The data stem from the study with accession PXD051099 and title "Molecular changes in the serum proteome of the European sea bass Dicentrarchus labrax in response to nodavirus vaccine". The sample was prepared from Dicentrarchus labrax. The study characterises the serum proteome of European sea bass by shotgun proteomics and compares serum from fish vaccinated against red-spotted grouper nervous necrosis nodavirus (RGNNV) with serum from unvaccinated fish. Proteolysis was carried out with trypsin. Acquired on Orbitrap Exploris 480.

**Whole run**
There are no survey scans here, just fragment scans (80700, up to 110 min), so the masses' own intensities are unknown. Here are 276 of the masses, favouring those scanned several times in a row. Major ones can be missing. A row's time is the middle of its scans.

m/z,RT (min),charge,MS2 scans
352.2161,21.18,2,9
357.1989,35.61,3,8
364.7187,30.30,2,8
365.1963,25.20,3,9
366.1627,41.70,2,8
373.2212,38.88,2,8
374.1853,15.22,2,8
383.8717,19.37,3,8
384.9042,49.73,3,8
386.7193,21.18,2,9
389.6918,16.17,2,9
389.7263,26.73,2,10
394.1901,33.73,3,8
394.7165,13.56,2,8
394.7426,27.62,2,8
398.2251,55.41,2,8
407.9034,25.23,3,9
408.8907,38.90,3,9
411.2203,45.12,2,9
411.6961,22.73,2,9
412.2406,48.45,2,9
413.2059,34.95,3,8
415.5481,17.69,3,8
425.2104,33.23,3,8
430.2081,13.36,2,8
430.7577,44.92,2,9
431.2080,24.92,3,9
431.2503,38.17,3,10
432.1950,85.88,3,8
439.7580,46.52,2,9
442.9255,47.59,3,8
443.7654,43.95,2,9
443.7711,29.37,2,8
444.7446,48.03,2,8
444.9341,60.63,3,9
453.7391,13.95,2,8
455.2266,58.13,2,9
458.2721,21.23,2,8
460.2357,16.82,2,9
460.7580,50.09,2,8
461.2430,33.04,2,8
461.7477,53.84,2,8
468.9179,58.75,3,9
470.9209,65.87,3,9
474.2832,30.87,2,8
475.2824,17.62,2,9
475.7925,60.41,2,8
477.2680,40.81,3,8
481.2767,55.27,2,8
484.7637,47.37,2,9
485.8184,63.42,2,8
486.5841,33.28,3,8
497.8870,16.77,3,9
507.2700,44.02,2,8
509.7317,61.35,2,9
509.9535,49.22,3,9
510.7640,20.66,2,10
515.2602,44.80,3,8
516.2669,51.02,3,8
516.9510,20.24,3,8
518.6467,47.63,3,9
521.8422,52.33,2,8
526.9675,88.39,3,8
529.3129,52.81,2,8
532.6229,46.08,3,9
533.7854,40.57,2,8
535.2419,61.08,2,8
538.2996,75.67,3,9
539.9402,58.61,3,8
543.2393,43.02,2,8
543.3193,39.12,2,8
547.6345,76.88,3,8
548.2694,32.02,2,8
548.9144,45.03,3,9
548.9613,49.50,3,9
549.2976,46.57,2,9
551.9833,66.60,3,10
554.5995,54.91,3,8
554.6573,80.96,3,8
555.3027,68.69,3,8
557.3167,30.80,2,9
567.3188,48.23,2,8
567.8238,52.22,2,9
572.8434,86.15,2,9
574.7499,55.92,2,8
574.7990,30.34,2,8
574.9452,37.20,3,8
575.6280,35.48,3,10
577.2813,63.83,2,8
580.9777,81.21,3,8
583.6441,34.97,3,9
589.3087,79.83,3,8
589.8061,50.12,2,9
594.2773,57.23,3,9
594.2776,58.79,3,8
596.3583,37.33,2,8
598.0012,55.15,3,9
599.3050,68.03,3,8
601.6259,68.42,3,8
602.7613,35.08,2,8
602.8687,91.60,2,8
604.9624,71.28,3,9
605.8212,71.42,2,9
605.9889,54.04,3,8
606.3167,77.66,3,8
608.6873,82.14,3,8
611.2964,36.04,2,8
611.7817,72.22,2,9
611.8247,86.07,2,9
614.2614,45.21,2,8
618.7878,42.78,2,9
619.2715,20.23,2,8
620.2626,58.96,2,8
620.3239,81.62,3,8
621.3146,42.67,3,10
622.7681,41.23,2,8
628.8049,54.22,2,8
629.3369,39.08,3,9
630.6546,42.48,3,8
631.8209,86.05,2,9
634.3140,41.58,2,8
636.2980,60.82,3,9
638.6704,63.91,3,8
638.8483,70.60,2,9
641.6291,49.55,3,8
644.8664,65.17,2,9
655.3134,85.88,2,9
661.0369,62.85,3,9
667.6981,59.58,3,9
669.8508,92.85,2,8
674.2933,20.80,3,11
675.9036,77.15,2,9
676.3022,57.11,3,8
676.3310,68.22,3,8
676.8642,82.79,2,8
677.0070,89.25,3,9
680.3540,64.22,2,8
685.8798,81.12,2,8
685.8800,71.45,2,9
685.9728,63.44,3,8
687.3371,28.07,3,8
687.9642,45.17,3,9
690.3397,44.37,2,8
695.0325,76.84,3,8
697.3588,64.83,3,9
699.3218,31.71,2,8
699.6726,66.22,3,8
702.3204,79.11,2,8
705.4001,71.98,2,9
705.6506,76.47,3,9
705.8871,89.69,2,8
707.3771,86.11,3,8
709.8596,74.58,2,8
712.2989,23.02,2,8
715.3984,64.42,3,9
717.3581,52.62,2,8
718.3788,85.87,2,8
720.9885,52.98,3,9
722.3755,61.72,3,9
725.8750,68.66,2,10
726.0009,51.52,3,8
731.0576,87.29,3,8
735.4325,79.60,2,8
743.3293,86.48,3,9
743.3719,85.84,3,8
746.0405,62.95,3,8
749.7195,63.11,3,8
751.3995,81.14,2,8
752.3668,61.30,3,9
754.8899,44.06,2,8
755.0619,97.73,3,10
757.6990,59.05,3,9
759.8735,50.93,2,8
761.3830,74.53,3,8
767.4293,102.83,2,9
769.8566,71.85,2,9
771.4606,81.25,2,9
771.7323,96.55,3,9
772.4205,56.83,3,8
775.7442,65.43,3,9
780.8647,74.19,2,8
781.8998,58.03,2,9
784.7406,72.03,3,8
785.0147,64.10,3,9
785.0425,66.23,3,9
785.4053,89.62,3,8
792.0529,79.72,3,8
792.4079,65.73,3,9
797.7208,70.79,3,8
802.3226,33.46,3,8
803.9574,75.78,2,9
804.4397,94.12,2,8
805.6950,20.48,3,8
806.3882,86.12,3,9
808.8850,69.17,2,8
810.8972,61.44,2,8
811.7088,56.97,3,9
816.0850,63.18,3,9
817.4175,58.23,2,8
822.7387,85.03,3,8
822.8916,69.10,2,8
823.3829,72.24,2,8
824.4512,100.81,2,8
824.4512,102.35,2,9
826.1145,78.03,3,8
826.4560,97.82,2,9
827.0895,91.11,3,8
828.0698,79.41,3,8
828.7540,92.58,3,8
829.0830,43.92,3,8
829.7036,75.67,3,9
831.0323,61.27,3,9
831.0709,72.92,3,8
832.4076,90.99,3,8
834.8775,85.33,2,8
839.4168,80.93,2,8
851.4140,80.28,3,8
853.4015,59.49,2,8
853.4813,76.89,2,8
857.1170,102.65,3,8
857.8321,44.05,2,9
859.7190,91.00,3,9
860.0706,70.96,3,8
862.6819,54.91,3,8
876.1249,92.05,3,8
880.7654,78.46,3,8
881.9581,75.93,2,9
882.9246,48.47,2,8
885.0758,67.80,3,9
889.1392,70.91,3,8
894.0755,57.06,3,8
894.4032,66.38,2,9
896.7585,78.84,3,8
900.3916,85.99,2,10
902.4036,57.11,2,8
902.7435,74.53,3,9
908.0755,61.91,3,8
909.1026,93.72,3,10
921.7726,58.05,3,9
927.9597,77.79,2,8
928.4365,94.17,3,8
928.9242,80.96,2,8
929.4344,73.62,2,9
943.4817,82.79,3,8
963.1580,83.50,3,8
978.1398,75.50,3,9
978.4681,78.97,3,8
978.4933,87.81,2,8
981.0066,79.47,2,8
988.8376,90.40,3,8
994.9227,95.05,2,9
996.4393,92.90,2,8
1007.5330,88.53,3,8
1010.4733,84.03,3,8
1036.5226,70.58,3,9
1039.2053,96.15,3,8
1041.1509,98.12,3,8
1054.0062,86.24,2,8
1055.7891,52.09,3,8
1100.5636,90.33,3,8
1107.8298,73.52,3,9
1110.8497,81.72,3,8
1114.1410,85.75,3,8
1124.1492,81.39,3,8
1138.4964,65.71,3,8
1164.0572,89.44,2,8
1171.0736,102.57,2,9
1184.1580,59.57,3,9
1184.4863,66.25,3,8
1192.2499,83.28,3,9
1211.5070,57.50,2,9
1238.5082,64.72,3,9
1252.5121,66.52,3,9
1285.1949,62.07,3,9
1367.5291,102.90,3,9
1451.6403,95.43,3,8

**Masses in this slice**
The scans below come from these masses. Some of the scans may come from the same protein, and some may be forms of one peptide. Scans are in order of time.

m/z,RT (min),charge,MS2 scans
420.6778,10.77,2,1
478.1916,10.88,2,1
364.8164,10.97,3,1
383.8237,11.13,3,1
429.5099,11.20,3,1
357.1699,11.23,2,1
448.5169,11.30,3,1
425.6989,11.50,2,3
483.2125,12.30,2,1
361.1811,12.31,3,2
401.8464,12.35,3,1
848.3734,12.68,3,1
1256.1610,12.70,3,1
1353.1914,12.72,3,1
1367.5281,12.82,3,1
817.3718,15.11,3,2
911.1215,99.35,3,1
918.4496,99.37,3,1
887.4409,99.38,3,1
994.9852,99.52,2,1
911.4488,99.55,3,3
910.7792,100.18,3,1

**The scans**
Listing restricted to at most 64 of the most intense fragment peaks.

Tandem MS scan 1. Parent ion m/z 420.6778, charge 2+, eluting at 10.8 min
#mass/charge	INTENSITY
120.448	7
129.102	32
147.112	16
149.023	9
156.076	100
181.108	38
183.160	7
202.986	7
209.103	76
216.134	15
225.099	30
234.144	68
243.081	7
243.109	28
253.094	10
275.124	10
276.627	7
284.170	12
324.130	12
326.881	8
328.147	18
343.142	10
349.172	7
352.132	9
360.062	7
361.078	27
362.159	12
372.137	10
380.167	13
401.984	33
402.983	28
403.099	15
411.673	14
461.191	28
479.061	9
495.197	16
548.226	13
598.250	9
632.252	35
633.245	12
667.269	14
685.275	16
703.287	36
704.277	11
Proposed peptide: HAHDHSH [very strong, 99%]
Matched peaks: 156.076 (y1+), 181.108 (a2+), 209.103 (b2+), 225.099 (y2-H2O+), 243.109 (y2+), 253.094 (int HD), 324.130 (int AHD), 328.147 (b3-H2O+), 343.142 (b6++), 362.159 (y3-H2O+), 380.167 (y3+), 411.673 (parent-H2O++), 461.191 (b4+), 495.197 (y4+), 598.250 (b5+), 632.252 (y5+), 667.269 (b6-H2O+), 685.275 (b6+), 703.287 (y6+)

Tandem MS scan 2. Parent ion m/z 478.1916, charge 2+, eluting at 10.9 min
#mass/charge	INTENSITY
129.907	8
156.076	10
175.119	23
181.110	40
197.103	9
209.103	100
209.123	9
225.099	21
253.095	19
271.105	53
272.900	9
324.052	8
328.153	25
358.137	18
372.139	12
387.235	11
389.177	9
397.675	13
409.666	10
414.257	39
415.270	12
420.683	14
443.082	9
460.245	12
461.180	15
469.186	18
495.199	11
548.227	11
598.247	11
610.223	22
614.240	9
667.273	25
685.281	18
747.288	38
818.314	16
Against scan 1, this peptide measures about 115.03 Da heavier. Shared peaks include scan 1's b2+, b4+, b5+ and b6+. Shifted by that mass: that scan's y1+ to 271.105 (y2+ here), y2+ to 358.137 (y3+ here), y3+ to 495.199 (y4+ here), y4+ to 610.223 (y5+ here), y5+ to 747.288 (y6+ here).
Proposed peptide: HAHDHSHD [very strong, 99%]
Matched peaks: 181.110 (a2+), 197.103 (int HS-CO), 209.103 (b2+), 225.099 (int HS), 253.095 (y2-H2O+), 271.105 (y2+), 328.153 (b3-H2O+), 358.137 (y3+), 409.666 (y7++), 461.180 (b4+), 469.186 (parent-H2O++), 495.199 (y4+), 598.247 (b5+), 610.223 (y5+), 667.273 (b6-H2O+), 685.281 (b6+), 747.288 (y6+), 818.314 (y7+)

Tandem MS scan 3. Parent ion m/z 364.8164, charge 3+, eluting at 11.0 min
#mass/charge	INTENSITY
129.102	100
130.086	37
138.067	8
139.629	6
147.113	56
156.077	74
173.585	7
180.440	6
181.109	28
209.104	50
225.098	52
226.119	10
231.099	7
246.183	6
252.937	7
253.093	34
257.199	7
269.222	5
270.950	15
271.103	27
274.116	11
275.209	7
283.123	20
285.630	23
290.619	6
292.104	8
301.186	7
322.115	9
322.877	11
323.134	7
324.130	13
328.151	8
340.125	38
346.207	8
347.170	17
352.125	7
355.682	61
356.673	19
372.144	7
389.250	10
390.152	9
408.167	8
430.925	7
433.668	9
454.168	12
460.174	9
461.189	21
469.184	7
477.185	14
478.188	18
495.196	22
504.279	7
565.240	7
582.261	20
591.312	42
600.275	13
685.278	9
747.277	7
Compared with scan 2, the neutral mass is about 137.06 Da heavier. Recurring here: that scan's b2+, b4+ and b6+. Shifted by that mass, divided by the ion's charge: scan 2's y2+ to 408.167 (y3+ here), y3+ to 495.196 (y4+ here), y5+ to 747.277 (y6+ here), y7++ to 478.188 (y8++ here).
Proposed peptide: HAHDHSHDH [very strong, 99%]
Matched peaks: 138.067 (y1-H2O+), 156.077 (y1+), 173.585 (b3++), 181.109 (a2+), 209.104 (b2+), 231.099 (b4++), 253.093 (y2-H2O+), 271.103 (y2+), 290.619 (b5-H2O++), 322.115 (int DHS-H2O), 324.130 (int AHD), 328.151 (b3-H2O+), 340.125 (int DHS), 390.152 (y3-H2O+), 408.167 (y3+), 433.668 (y7-H2O++), 460.174 (b8-H2O++), 461.189 (b4+), 469.184 (b8++), 477.185 (y4-H2O+), 478.188 (y8++), 495.196 (y4+), 685.278 (b6+), 747.277 (y6+)

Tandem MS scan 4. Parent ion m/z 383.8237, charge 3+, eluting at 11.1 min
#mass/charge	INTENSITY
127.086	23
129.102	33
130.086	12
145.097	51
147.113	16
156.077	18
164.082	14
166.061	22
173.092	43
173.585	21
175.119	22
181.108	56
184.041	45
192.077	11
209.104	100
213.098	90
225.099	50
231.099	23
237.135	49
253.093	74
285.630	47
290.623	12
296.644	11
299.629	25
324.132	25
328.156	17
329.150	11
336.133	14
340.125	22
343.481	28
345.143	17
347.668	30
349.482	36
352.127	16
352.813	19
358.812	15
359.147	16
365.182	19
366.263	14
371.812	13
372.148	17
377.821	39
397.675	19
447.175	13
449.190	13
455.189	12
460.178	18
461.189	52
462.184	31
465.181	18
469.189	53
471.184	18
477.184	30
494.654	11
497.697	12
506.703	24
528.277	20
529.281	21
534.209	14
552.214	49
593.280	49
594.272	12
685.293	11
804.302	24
Compared with scan 3, the neutral mass is about 57.02 Da heavier. The peaks in common include that scan's b2+, b3++, b4+, b4++ and b8++. Shifted by that mass, divided by the ion's charge: that scan's y1+ to 213.098 (y2+ here), y3+ to 465.181 (y4+ here), y4+ to 552.214 (y5+ here), y6+ to 804.302 (y7+ here), y8++ to 506.703 (y9++ here).
Proposed peptide: HAHDHSHDHG [very strong, 99%]
Matched peaks: 173.585 (b3++), 181.108 (a2+), 209.104 (b2+), 213.098 (y2+), 225.099 (int HS), 231.099 (b4++), 253.093 (int HD), 290.623 (b5-H2O++), 299.629 (b5++), 324.132 (int AHD), 328.156 (b3-H2O+), 336.133 (y6-H2O++), 340.125 (int DHS), 345.143 (y6++), 377.821 (parent-H2O+++), 447.175 (y4-H2O+), 460.178 (b8-H2O++), 461.189 (b4+), 462.184 (y8-H2O++), 465.181 (y4+), 469.189 (b8++), 471.184 (y8++), 477.184 (int HDHS), 497.697 (y9-H2O++), 506.703 (y9++), 534.209 (y5-H2O+), 552.214 (y5+), 804.302 (y7+)

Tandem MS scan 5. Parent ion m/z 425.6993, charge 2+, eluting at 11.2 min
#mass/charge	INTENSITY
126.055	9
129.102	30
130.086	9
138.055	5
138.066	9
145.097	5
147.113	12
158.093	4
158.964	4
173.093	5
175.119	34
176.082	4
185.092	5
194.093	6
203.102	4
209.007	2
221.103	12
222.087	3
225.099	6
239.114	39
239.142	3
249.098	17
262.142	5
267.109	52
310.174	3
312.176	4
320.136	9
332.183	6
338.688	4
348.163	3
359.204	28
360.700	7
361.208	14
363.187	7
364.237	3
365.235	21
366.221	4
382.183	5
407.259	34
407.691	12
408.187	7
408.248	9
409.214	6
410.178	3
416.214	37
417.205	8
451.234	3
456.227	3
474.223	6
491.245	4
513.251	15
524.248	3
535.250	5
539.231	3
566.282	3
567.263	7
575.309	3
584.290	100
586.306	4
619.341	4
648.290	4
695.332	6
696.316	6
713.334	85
Proposed peptide: HEAGSGHR [very strong, 99%]
Matched peaks: 158.093 (y1-NH3+), 175.119 (y1+), 239.114 (a2+), 249.098 (b2-H2O+), 267.109 (b2+), 312.176 (y2+), 320.136 (b3-H2O+), 348.163 (y7-H2O++), 456.227 (y4+), 513.251 (y5+), 539.231 (b6+), 566.282 (y6-H2O+), 567.263 (y6-NH3+), 584.290 (y6+), 695.332 (y7-H2O+), 696.316 (y7-NH3+), 713.334 (y7+)

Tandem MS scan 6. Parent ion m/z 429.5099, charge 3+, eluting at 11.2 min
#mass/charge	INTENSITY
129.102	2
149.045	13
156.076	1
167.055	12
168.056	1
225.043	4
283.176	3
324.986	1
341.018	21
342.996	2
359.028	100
Proposed peptide: HAHDHSHDHGH [very weak, 35%]
Matched peaks: 156.076 (y1+)

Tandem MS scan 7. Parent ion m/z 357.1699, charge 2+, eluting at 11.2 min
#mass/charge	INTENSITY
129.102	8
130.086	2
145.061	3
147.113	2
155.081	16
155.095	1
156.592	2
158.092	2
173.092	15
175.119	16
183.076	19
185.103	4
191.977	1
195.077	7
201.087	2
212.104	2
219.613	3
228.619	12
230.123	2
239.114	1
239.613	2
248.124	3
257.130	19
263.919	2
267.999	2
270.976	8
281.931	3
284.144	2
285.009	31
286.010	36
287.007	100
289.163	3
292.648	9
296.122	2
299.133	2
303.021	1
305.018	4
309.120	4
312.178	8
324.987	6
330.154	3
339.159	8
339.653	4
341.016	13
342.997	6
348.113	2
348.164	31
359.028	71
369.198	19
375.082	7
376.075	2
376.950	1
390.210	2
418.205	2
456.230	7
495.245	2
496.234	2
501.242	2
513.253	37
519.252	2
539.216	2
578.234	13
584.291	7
Relative to scan 5, this peptide measures about 137.06 Da lighter. Shared peaks include scan 5's y1+, y2+, y4+, y5+ and y6+.
Proposed peptide: EAGSGHR [very strong, 99%]
Matched peaks: 158.092 (y1-NH3+), 173.092 (a2+), 175.119 (y1+), 183.076 (b2-H2O+), 201.087 (b2+), 219.613 (y4-H2O++), 228.619 (y4++), 248.124 (y5-H2O++), 257.130 (y5++), 292.648 (y6++), 312.178 (y2+), 348.164 (parent-H2O++), 369.198 (y3+), 456.230 (y4+), 495.245 (y5-H2O+), 513.253 (y5+), 539.216 (b6+), 584.291 (y6+)

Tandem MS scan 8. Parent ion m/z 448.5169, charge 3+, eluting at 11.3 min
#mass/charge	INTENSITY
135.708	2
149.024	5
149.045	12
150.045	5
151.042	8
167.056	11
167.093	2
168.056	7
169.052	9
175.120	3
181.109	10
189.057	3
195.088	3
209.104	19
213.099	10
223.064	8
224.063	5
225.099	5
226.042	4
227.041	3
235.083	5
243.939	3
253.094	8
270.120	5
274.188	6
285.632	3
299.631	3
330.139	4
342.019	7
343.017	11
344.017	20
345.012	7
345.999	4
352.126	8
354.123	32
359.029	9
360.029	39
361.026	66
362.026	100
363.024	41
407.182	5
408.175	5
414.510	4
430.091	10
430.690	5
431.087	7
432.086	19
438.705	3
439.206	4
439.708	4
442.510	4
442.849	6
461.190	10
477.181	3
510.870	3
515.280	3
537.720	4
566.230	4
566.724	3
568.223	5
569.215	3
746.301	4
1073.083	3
Compared with scan 4, this peptide measures about 194.08 Da heavier. Recurring here: scan 4's b2+, b4+, b5++ and y2+. Shifted by that mass, divided by the ion's charge: that scan's b8++ to 566.230 (b10++ here), y5+ to 746.301 (y7+ here), y8++ to 568.223 (y10++ here).
Proposed peptide: HAHDHSHDHGHG [strong, 90%]
Matched peaks: 181.109 (a2+), 195.088 (y2-H2O+), 209.104 (b2+), 213.099 (y2+), 270.120 (y3+), 299.631 (b5++), 330.139 (y6++), 407.182 (y4+), 442.510 (parent-H2O+++), 442.849 (parent-NH3+++), 461.190 (b4+), 537.720 (b9++), 566.230 (b10++), 568.223 (y10++), 746.301 (y7+)

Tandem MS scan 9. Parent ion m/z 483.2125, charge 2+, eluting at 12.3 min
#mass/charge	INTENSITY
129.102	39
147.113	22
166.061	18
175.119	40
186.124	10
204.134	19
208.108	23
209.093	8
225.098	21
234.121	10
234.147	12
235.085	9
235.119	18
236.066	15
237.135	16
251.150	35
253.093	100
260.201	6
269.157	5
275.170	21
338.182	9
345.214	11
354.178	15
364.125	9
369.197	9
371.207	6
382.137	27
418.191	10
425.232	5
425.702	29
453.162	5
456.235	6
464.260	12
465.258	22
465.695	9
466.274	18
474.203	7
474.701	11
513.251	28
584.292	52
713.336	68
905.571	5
Against scan 5, this peptide measures about 115.03 Da heavier. The peaks in common include scan 5's y1+, y4+, y5+, y6+ and y7+. Moved by the same mass: scan 5's b2+ to 382.137 (b3+ here).
Proposed peptide: DHEAGSGHR [very strong, 99%]
Matched peaks: 175.119 (y1+), 225.098 (a2+), 235.085 (b2-H2O+), 253.093 (b2+), 364.125 (b3-H2O+), 369.197 (y3+), 382.137 (b3+), 425.702 (y8++), 456.235 (y4+), 474.203 (parent-H2O++), 474.701 (parent-NH3++), 513.251 (y5+), 584.292 (y6+), 713.336 (y7+)

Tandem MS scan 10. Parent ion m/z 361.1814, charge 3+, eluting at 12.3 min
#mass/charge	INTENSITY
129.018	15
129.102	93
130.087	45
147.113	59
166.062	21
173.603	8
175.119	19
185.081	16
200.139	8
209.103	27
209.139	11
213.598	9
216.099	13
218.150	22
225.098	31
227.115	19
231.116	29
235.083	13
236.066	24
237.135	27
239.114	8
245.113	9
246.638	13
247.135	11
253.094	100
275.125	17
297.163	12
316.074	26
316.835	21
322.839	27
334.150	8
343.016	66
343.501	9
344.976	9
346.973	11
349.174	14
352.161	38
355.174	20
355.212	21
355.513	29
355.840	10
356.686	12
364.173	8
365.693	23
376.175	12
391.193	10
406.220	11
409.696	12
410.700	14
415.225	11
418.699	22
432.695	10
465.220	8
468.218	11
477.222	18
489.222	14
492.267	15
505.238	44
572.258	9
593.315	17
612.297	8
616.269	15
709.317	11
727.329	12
Proposed peptide: DHVHTHHAK [very strong, 99%]
Matched peaks: 129.102 (y1-H2O+), 130.087 (y1-NH3+), 147.113 (y1+), 200.139 (y2-H2O+), 209.103 (int HA), 209.139 (int HV-CO), 218.150 (y2+), 225.098 (a2+), 235.083 (b2-H2O+), 237.135 (int HV), 239.114 (int HT), 245.113 (b4++), 246.638 (y4++), 253.094 (b2+), 275.125 (int HH), 297.163 (y5++), 322.839 (y8+++), 334.150 (b3-H2O+), 352.161 (b3+), 355.174 (parent-H2O+++), 355.212 (y3+), 356.686 (y6-H2O++), 364.173 (b6++), 365.693 (y6++), 376.175 (int HTH), 406.220 (y7-H2O++), 415.225 (y7++), 432.695 (b7++), 468.218 (b8++), 489.222 (b4+), 492.267 (y4+), 572.258 (b5-H2O+), 593.315 (y5+), 709.317 (b6-H2O+), 727.329 (b6+)

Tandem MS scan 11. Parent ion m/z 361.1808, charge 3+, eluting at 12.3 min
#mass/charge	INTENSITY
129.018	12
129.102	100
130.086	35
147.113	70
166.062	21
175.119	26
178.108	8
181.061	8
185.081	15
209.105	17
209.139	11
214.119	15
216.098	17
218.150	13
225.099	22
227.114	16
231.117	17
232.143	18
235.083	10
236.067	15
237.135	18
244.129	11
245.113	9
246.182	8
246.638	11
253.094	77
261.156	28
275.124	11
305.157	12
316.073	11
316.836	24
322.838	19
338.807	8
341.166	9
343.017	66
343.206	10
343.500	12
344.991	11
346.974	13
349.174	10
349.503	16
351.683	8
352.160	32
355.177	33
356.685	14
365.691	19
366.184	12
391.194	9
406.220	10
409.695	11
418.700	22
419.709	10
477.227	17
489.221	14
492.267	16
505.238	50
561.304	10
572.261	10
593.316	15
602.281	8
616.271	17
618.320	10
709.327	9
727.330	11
The same precursor as scan 10 and at about the same time. Recurring here: that scan's b6+, y1+, y2+, y4+, y4++, y5+, y6++ and y8+++.
Proposed peptide: DHVHTHHAK [very strong, 99%]
Matched peaks: 129.102 (y1-H2O+), 130.086 (y1-NH3+), 147.113 (y1+), 178.108 (y3++), 218.150 (y2+), 225.099 (a2+), 235.083 (b2-H2O+), 244.129 (y6+++), 245.113 (b4++), 246.638 (y4++), 253.094 (b2+), 322.838 (y8+++), 352.160 (b3+), 355.177 (parent-H2O+++), 356.685 (y6-H2O++), 365.691 (y6++), 406.220 (y7-H2O++), 489.221 (b4+), 492.267 (y4+), 572.261 (b5-H2O+), 593.316 (y5+), 727.330 (b6+)

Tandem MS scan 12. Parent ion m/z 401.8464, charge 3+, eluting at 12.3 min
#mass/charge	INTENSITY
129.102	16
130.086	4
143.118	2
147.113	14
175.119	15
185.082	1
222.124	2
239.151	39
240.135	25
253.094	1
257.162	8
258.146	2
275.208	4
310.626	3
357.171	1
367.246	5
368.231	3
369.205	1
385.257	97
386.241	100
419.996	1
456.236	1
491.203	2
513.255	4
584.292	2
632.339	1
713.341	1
Compared with scan 9, the neutral mass is about 238.11 Da heavier. The peaks in common include that scan's y1+, y3+, y4+, y5+, y6+ and y7+. Shifted by that mass: that scan's b2+ to 491.203 (b4+ here).
Proposed peptide: THDHEAGSGHR [strong, 90%]
Matched peaks: 175.119 (y1+), 310.626 (b5++), 357.171 (y7++), 369.205 (y3+), 456.236 (y4+), 491.203 (b4+), 513.255 (y5+), 584.292 (y6+), 713.341 (y7+)

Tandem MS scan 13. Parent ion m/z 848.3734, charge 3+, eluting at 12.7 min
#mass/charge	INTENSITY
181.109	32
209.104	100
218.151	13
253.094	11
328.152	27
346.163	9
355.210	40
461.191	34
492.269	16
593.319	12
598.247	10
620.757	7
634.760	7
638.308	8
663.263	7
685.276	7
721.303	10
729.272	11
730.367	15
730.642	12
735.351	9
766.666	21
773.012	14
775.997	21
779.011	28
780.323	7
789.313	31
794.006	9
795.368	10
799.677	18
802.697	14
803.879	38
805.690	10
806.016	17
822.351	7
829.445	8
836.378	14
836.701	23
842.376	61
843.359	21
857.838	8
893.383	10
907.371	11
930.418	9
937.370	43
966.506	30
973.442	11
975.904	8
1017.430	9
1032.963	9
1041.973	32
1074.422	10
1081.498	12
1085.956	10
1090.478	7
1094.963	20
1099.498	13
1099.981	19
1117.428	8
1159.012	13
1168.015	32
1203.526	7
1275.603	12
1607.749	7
Relative to scan 8, the neutral mass is about 1199.57 Da heavier. Shared peaks include that scan's b2+ and b4+. Shifted by that mass, divided by the ion's charge: scan 8's y10++ to 1168.015 (y20++ here).
Proposed peptide: HAHDHSHDHGHGHDHVHTHHAK [very strong, 99%]
Matched peaks: 181.109 (a2+), 209.104 (b2+), 218.151 (y2+), 253.094 (int HD), 328.152 (b3-H2O+), 346.163 (b3+), 355.210 (y3+), 461.191 (b4+), 492.269 (y4+), 593.319 (y5+), 598.247 (b5+), 634.760 (b11++), 638.308 (y11++), 663.263 (b12++), 685.276 (b6+), 730.367 (y6+), 735.351 (y13++), 779.011 (y20+++), 789.313 (b14++), 795.368 (y14-NH3++), 803.879 (y14++), 822.351 (b7+), 829.445 (y7+), 842.376 (parent-H2O+++), 857.838 (b15++), 907.371 (b16++), 937.370 (b8+), 966.506 (y8+), 973.442 (y17++), 975.904 (b17++), 1017.430 (b18-H2O++), 1032.963 (y18-H2O++), 1041.973 (y18++), 1074.422 (b9+), 1085.956 (b19-H2O++), 1090.478 (y19-H2O++), 1094.963 (b19++), 1099.498 (y19++), 1159.012 (y20-H2O++), 1168.015 (y20++), 1203.526 (y21++), 1275.603 (y11+)

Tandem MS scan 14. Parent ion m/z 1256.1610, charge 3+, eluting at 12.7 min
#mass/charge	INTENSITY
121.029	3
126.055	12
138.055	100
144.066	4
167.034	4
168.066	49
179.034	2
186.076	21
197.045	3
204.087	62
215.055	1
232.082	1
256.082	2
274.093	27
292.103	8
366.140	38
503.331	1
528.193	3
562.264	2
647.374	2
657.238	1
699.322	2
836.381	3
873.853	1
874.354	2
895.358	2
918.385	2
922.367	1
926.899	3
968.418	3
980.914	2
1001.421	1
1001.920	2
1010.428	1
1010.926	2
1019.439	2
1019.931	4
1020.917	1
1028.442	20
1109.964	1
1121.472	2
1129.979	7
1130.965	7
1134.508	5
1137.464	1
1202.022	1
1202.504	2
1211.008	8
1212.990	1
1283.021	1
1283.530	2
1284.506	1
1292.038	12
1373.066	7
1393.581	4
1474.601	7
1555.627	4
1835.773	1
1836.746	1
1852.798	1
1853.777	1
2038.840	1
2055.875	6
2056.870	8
Proposed peptide: AHN[+1913.6770]HSGDSPNHHHDYK [strong, 90%]
Matched peaks: 138.055 (HexNAc fragment oxonium), 144.066 (HexNAc fragment oxonium), 168.066 (HexNAc-2H2O oxonium), 186.076 (HexNAc-H2O oxonium), 204.087 (HexNAc oxonium), 274.093 (NeuAc-H2O oxonium), 292.103 (NeuAc oxonium), 366.140 (HexHexNAc oxonium), 528.193 (Hex2HexNAc oxonium), 562.264 (y4+), 657.238 (HexHexNAcNeuAc oxonium), 699.322 (y5+), 836.381 (y6+), 926.899 (Y0++), 1028.442 (Y1++), 1129.979 (Y2++), 1134.508 (y9+), 1211.008 (Y3++), 1292.038 (Y4++), 1373.066 (Y5++), 1393.581 (y12+), 1852.798 (Y0+), 2055.875 (Y1+), 2056.870 (Y1+ 13C)

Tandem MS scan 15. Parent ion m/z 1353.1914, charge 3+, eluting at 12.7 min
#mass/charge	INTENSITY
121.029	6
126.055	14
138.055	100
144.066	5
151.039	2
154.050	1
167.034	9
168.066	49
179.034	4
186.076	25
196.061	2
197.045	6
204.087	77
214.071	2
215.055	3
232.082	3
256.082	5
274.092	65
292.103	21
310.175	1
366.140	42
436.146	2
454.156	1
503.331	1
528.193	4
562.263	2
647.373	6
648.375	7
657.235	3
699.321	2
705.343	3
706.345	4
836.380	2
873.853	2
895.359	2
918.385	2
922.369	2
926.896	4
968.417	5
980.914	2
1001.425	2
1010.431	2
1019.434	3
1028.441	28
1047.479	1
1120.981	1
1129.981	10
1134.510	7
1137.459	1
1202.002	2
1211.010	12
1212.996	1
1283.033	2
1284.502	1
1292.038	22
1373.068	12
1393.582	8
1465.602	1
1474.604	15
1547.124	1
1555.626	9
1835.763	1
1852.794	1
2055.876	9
Proposed peptide: AHN[+2204.7724]HSGDSPNHHHDYK [strong, 90%]
Matched peaks: 138.055 (HexNAc fragment oxonium), 144.066 (HexNAc fragment oxonium), 168.066 (HexNAc-2H2O oxonium), 186.076 (HexNAc-H2O oxonium), 204.087 (HexNAc oxonium), 274.092 (NeuAc-H2O oxonium), 292.103 (NeuAc oxonium), 310.175 (y2+), 366.140 (HexHexNAc oxonium), 528.193 (Hex2HexNAc oxonium), 562.263 (y4+), 657.235 (HexHexNAcNeuAc oxonium), 699.321 (y5+), 836.380 (y6+), 926.896 (Y0++), 1028.441 (Y1++), 1047.479 (y8+), 1129.981 (Y2++), 1134.510 (y9+), 1137.459 (b11-NH3+), 1211.010 (Y3++), 1292.038 (Y4++), 1373.068 (Y5++), 1393.582 (y12+), 1852.794 (Y0+), 2055.876 (Y1+)

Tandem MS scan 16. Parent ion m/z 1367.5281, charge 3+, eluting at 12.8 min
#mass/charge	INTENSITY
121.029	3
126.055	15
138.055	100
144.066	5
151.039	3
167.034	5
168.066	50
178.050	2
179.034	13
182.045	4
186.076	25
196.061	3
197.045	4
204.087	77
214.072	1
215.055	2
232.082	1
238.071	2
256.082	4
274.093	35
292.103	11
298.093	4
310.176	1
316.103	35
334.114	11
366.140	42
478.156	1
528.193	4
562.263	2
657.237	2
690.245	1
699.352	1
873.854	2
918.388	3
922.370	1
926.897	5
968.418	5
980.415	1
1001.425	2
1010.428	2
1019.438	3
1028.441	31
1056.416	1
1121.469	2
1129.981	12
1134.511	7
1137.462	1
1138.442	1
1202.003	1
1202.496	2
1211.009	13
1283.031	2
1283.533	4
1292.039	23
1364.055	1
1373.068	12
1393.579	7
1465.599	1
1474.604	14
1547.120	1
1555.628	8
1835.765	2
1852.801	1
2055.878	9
Proposed peptide: AHN[+2245.7990]HSGDSPNHHHDYK as its M+2 isotope [strong, 90%]
Matched peaks: 138.055 (HexNAc fragment oxonium), 144.066 (HexNAc fragment oxonium), 168.066 (HexNAc-2H2O oxonium), 186.076 (HexNAc-H2O oxonium), 204.087 (HexNAc oxonium), 274.093 (NeuAc-H2O oxonium), 292.103 (NeuAc oxonium), 310.176 (y2+), 366.140 (HexHexNAc oxonium), 528.193 (Hex2HexNAc oxonium), 562.263 (y4+), 657.237 (HexHexNAcNeuAc oxonium), 926.897 (Y0++), 1028.441 (Y1++), 1129.981 (Y2++), 1134.511 (y9+), 1137.462 (b11-NH3+), 1211.009 (Y3++), 1292.039 (Y4++), 1373.068 (Y5++), 1393.579 (y12+), 1852.801 (Y0+), 2055.878 (Y1+)

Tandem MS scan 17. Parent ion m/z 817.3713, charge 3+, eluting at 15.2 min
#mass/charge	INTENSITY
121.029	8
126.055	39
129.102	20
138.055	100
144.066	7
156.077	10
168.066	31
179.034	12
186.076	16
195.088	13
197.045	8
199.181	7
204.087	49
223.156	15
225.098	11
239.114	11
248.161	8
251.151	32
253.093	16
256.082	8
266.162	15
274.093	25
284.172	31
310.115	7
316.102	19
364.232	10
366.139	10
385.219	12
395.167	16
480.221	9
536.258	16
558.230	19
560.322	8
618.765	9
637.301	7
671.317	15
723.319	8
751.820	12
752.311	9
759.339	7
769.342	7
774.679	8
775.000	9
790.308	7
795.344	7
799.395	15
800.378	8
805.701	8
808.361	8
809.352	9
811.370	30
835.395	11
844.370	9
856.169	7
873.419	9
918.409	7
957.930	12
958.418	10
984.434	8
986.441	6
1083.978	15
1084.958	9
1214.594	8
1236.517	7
Proposed peptide: HGDAVHTHEHDHEIALDHDHK [strong, 90%]
Matched peaks: 129.102 (y1-H2O+), 195.088 (b2+), 266.162 (y2-H2O+), 284.172 (y2+), 310.115 (b3+), 480.221 (b5+), 536.258 (y4+), 618.765 (b11++), 751.820 (b13++), 808.361 (b14++), 811.370 (parent-H2O+++), 957.930 (b17++), 984.434 (b9+), 1083.978 (b19++), 1214.594 (y10+), 1236.517 (b11+)

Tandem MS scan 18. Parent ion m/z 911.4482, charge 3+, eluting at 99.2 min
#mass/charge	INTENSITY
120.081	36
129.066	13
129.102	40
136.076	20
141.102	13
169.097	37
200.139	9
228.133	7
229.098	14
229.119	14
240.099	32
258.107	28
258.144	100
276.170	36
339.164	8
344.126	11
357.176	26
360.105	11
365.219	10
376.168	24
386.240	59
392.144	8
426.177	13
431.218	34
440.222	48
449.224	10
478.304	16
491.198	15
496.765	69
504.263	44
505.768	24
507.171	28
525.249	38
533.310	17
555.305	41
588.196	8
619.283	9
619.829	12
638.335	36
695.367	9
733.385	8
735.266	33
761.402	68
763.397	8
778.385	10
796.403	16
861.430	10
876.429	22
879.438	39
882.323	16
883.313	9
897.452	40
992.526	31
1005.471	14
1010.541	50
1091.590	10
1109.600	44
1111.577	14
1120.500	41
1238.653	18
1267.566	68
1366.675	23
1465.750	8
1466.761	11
Proposed peptide: C[+57.0215]PPAVIGTTLVEQVFN[+0.9840]EDPMFKPAA [very strong, 99%]
Matched peaks: 120.081 (imm(F)), 141.102 (int PA-CO), 169.097 (int PA), 200.139 (int QV-CO), 228.133 (int QV), 229.119 (int VE), 240.099 (int EQ-H2O), 258.107 (int EQ), 258.144 (y3+), 276.170 (int FK), 339.164 (int VEQ-H2O), 344.126 (int DPM), 357.176 (int VEQ), 360.105 (int N[+0.9840]ED), 365.219 (int PPAV), 376.168 (int PMF), 386.240 (y4+), 392.144 (int FN[+0.9840]E), 426.177 (b4+), 478.304 (int PPAVI), 491.198 (int DPMF), 504.263 (int PMFK), 507.171 (int FN[+0.9840]ED), 525.249 (b5+), 533.310 (y5+), 638.335 (b6+), 761.402 (y7+), 778.385 (b8-H2O+), 796.403 (b8+), 876.429 (y8+), 879.438 (b9-H2O+), 897.452 (b9+), 992.526 (b10-H2O+), 1005.471 (y9+), 1010.541 (b10+), 1091.590 (b11-H2O+), 1109.600 (b11+), 1120.500 (y10+), 1238.653 (b12+), 1267.566 (y11+), 1366.675 (parent++)

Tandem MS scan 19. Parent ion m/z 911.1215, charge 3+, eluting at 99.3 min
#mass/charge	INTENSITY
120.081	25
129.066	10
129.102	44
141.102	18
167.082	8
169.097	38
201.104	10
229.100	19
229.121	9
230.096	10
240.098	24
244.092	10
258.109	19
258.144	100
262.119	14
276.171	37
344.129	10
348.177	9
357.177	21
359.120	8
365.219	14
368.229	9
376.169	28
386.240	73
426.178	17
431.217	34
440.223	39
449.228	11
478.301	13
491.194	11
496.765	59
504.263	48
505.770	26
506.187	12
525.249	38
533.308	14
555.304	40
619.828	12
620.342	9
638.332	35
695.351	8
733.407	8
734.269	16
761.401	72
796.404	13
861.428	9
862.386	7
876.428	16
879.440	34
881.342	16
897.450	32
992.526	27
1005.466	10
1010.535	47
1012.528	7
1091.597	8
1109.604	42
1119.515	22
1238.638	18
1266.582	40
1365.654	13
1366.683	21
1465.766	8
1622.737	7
Compared with scan 18, this peptide measures about 0.98 Da lighter. Shared peaks include scan 18's b11+, b12+, y3+, y4+, y5+, y7+, y8+ and y9+. Shifted by that mass: scan 18's y10+ to 1119.515, y11+ to 1266.582.
Proposed peptide: C[+57.0215]PPAVIGTTLVEQVFNEDPMFKPAA [very strong, 98%]
Matched peaks: 120.081 (imm(F)), 141.102 (int PA-CO), 169.097 (int PA), 201.104 (int PM-CO), 229.100 (int PM), 230.096 (a2+), 240.098 (int EQ-H2O), 244.092 (int NE), 258.109 (int EQ), 258.144 (y3+), 262.119 (int FN), 276.171 (int FK), 344.129 (int DPM), 357.177 (int VEQ), 359.120 (int NED), 365.219 (int PPAV), 368.229 (y4-H2O+), 376.169 (int PMF), 386.240 (y4+), 426.178 (b4+), 478.301 (int PPAVI), 491.194 (int DPMF), 504.263 (int PMFK), 506.187 (int FNED), 525.249 (b5+), 533.308 (y5+), 638.332 (b6+), 695.351 (b7+), 761.401 (y7+), 796.404 (b8+), 876.428 (y8+), 879.440 (b9-H2O+), 897.450 (b9+), 992.526 (b10-H2O+), 1005.466 (y9+), 1010.535 (b10+), 1091.597 (b11-H2O+), 1109.604 (b11+), 1119.515 (y10+), 1238.638 (b12+), 1266.582 (y11+), 1365.654 (y12+), 1366.683 (b13+), 1465.766 (b14+), 1622.737 (y14+)

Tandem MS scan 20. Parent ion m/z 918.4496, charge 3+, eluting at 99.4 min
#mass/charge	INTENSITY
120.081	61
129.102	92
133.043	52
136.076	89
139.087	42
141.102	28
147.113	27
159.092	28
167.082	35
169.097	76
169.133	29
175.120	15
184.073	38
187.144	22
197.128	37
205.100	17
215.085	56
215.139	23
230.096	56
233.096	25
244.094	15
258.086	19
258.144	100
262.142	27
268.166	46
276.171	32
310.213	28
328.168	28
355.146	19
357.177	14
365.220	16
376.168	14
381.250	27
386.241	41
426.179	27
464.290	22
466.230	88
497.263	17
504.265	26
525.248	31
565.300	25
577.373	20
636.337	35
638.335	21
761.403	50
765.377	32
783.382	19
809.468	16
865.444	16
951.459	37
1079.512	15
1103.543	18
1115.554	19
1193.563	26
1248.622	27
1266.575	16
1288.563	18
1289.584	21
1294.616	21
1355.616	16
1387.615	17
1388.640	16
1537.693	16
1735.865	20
Proposed peptide: C[+57.0215]PPAVIGTTLVEQVFNEDPMFKPAA, carrying a sodium ion in place of a proton (+21.982 Da) at an undetermined site [weak, 40%]
Matched peaks: 120.081 (imm(F)), 133.043 (a1+), 230.096 (a2+), 258.086 (b2+), 258.144 (y3+), 268.166 (int PAV), 355.146 (b3+), 365.220 (int PPAV), 376.168 (int PMF), 381.250 (int PAVI), 386.241 (y4+), 426.179 (b4+), 504.265 (int PMFK), 525.248 (b5+), 638.335 (b6+), 761.403 (y7+), 1248.622 (b22++), 1266.575 (y11+)

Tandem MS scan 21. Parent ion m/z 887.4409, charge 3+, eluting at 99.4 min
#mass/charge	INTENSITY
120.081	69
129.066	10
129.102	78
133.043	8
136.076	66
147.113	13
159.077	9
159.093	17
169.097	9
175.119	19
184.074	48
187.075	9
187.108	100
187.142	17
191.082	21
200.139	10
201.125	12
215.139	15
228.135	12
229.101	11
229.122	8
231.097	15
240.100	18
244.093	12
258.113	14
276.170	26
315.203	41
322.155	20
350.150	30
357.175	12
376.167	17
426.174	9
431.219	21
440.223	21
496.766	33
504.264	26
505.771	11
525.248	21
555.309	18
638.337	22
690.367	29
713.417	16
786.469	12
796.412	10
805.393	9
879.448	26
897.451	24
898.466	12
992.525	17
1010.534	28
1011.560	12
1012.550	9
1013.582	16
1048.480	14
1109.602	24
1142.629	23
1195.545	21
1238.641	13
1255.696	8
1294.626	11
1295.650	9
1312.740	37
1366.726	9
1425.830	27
Against scan 19, this peptide measures about 71.04 Da lighter. The peaks in common include scan 19's b4+, b5+, b6+, b8+, b9+, b10+, b11+ and b12+. Shifted by that mass: that scan's y3+ to 187.108 (y2+ here), y4+ to 315.203 (y3+ here), y7+ to 690.367 (y6+ here), y8+ to 805.393 (y7+ here), y10+ to 1048.480 (y9+ here).
Proposed peptide: C[+57.0215]PPAVIGTTLVEQVFNEDPMFKPA [very strong, 99%]
Matched peaks: 120.081 (imm(F)), 133.043 (a1+), 169.097 (y2-H2O+), 187.108 (y2+), 315.203 (y3+), 357.175 (int VEQ), 376.167 (int PMF), 426.174 (b4+), 504.264 (int PMFK), 525.248 (b5+), 638.337 (b6+), 690.367 (y6+), 796.412 (b8+), 805.393 (y7+), 879.448 (b9-H2O+), 897.451 (b9+), 992.525 (b10-H2O+), 1010.534 (b10+), 1048.480 (y9+), 1109.602 (b11+), 1195.545 (y10+), 1238.641 (b12+), 1294.626 (y11+)

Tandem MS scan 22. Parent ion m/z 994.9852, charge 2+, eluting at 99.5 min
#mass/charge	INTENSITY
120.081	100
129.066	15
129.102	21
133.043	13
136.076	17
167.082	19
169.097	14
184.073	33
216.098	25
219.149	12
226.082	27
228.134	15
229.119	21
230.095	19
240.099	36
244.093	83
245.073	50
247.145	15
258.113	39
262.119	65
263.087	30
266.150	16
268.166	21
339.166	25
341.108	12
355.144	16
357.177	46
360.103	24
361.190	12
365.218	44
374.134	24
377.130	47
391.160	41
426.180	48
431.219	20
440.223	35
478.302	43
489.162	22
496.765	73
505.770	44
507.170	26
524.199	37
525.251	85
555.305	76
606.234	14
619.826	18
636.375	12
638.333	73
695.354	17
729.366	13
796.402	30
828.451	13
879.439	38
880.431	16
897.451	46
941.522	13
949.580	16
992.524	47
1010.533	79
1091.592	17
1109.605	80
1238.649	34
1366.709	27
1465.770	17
Against scan 21, the neutral mass is about 671.35 Da lighter. The peaks in common include that scan's b4+, b5+, b6+, b8+, b9+, b10+, b11+ and b12+. Moved by the same mass: that scan's y9+ to 377.130 (y3+ here), y10+ to 524.199 (y4+ here).
Proposed peptide: C[+57.0215]PPAVIGTTLVEQVFNED [very strong, 99%]
Matched peaks: 120.081 (imm(F)), 133.043 (a1+), 169.097 (int PA), 216.098 (int NE-CO), 219.149 (int VF-CO), 226.082 (int NE-H2O), 228.134 (int QV), 229.119 (int VE), 230.095 (a2+), 244.093 (int NE), 245.073 (y2-H2O+), 247.145 (int VF), 262.119 (int FN), 263.087 (y2+), 266.150 (int PPA), 268.166 (int PAV), 339.166 (int VEQ-H2O), 355.144 (b3+), 357.177 (int VEQ), 360.103 (y3-NH3+), 361.190 (int VFN), 365.218 (int PPAV), 377.130 (y3+), 391.160 (int FNE), 426.180 (b4+), 478.302 (int PPAVI), 507.170 (y4-NH3+), 524.199 (y4+), 525.251 (b5+), 606.234 (y5-NH3+), 638.333 (b6+), 695.354 (b7+), 796.402 (b8+), 879.439 (b9-H2O+), 897.451 (b9+), 992.524 (b10-H2O+), 1010.533 (b10+), 1091.592 (b11-H2O+), 1109.605 (b11+), 1238.649 (b12+), 1366.709 (b13+), 1465.770 (b14+)

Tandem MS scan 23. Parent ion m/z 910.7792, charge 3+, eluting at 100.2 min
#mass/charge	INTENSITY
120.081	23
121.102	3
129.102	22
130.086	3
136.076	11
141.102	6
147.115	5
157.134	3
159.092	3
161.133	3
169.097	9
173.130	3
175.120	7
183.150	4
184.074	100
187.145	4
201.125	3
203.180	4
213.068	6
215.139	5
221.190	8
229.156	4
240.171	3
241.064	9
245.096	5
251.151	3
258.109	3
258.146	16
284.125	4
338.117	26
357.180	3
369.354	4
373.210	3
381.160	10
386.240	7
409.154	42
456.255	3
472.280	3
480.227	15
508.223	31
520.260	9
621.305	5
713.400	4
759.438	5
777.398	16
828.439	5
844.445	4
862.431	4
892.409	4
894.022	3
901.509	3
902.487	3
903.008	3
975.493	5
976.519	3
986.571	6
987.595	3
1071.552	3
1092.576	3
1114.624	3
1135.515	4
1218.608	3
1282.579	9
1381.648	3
Proposed peptide: C[+39.9949]PPAVIGTTLVEQVFNEDPM[+15.9949]FKPAA [moderate, 70%]
Matched peaks: 120.081 (imm(F)), 213.068 (a2+), 241.064 (b2+), 258.146 (y3+), 338.117 (b3+), 357.180 (int VEQ), 373.210 (int IGTT), 381.160 (a4+), 386.240 (y4+), 409.154 (b4+), 480.227 (a5+), 508.223 (b5+), 520.260 (int PM[+15.9949]FK), 621.305 (b6+), 713.400 (y7-CH4SO+), 777.398 (y7+), 975.493 (b10-H2O+), 1092.576 (b11+), 1135.515 (y10+), 1282.579 (y11+), 1381.648 (y12+)

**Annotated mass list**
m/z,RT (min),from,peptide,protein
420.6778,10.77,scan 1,HAHDHSH,Cystatin fetuin-B-type domain-containing protein (A0A8P4G3X5)
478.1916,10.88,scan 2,HAHDHSHD,Cystatin fetuin-B-type domain-containing protein (A0A8P4G3X5)
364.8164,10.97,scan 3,HAHDHSHDH,Cystatin fetuin-B-type domain-containing protein (A0A8P4G3X5)
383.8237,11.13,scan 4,HAHDHSHDHG,Cystatin fetuin-B-type domain-containing protein (A0A8P4G3X5)
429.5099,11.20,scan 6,HAHDHSHDHGH (only a guess),"Cystatin fetuin-B-type domain-containing protein (A0A8P4G3X5), if the peptide is right"
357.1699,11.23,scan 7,EAGSGHR,Cystatin fetuin-B-type domain-containing protein (A0A8P4G3X5)
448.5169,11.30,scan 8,HAHDHSHDHGHG,Cystatin fetuin-B-type domain-containing protein (A0A8P4G3X5)
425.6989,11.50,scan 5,HEAGSGHR,Cystatin fetuin-B-type domain-containing protein (A0A8P4G3X5)
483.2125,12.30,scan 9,DHEAGSGHR,Cystatin fetuin-B-type domain-containing protein (A0A8P4G3X5)
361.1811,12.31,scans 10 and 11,DHVHTHHAK,Cystatin fetuin-B-type domain-containing protein (A0A8P4G3X5)
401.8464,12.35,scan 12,THDHEAGSGHR,Cystatin fetuin-B-type domain-containing protein (A0A8P4G3X5)
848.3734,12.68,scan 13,HAHDHSHDHGHGHDHVHTHHAK,Cystatin fetuin-B-type domain-containing protein (A0A8P4G3X5)
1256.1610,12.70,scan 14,AHN[+1913.6770]HSGDSPNHHHDYK,Cystatin fetuin-B-type domain-containing protein (A0A8P4G3X5)
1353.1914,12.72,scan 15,AHN[+2204.7724]HSGDSPNHHHDYK,Cystatin fetuin-B-type domain-containing protein (A0A8P4G3X5)
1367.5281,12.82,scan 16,AHN[+2245.7990]HSGDSPNHHHDYK as its M+2 isotope,Cystatin fetuin-B-type domain-containing protein (A0A8P4G3X5)
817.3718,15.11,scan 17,HGDAVHTHEHDHEIALDHDHK,Cystatin fetuin-B-type domain-containing protein (A0A8P4G3X5)
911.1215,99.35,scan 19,C[+57.0215]PPAVIGTTLVEQVFNEDPMFKPAA,Cystatin fetuin-B-type domain-containing protein (A0A8P4G3X5)
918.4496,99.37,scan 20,"C[+57.0215]PPAVIGTTLVEQVFNEDPMFKPAA and a sodium ion in place of a proton (+21.982 Da), position not fixed by the fragments (only a guess)","Cystatin fetuin-B-type domain-containing protein (A0A8P4G3X5), if the peptide is right"
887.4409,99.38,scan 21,C[+57.0215]PPAVIGTTLVEQVFNEDPMFKPA,Cystatin fetuin-B-type domain-containing protein (A0A8P4G3X5)
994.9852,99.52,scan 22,C[+57.0215]PPAVIGTTLVEQVFNED,Cystatin fetuin-B-type domain-containing protein (A0A8P4G3X5)
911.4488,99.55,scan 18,C[+57.0215]PPAVIGTTLVEQVFN[+0.9840]EDPMFKPAA,Cystatin fetuin-B-type domain-containing protein (A0A8P4G3X5)
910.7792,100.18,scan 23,C[+39.9949]PPAVIGTTLVEQVFNEDPM[+15.9949]FKPAA (uncertain),"Cystatin fetuin-B-type domain-containing protein (A0A8P4G3X5), if the peptide is right"

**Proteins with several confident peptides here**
- Scans 1, 2, 3, 4, 5, 7, 8, 9, 10, 11, 12, 13, 14, 15, 16, 17, 18, 19, 21 and 22: 16 peptides of Cystatin fetuin-B-type domain-containing protein (A0A8P4G3X5). These scans cover residues 329-398 and 484-508 of its 508 residues. Scans 6, 20 and 23 may belong here too.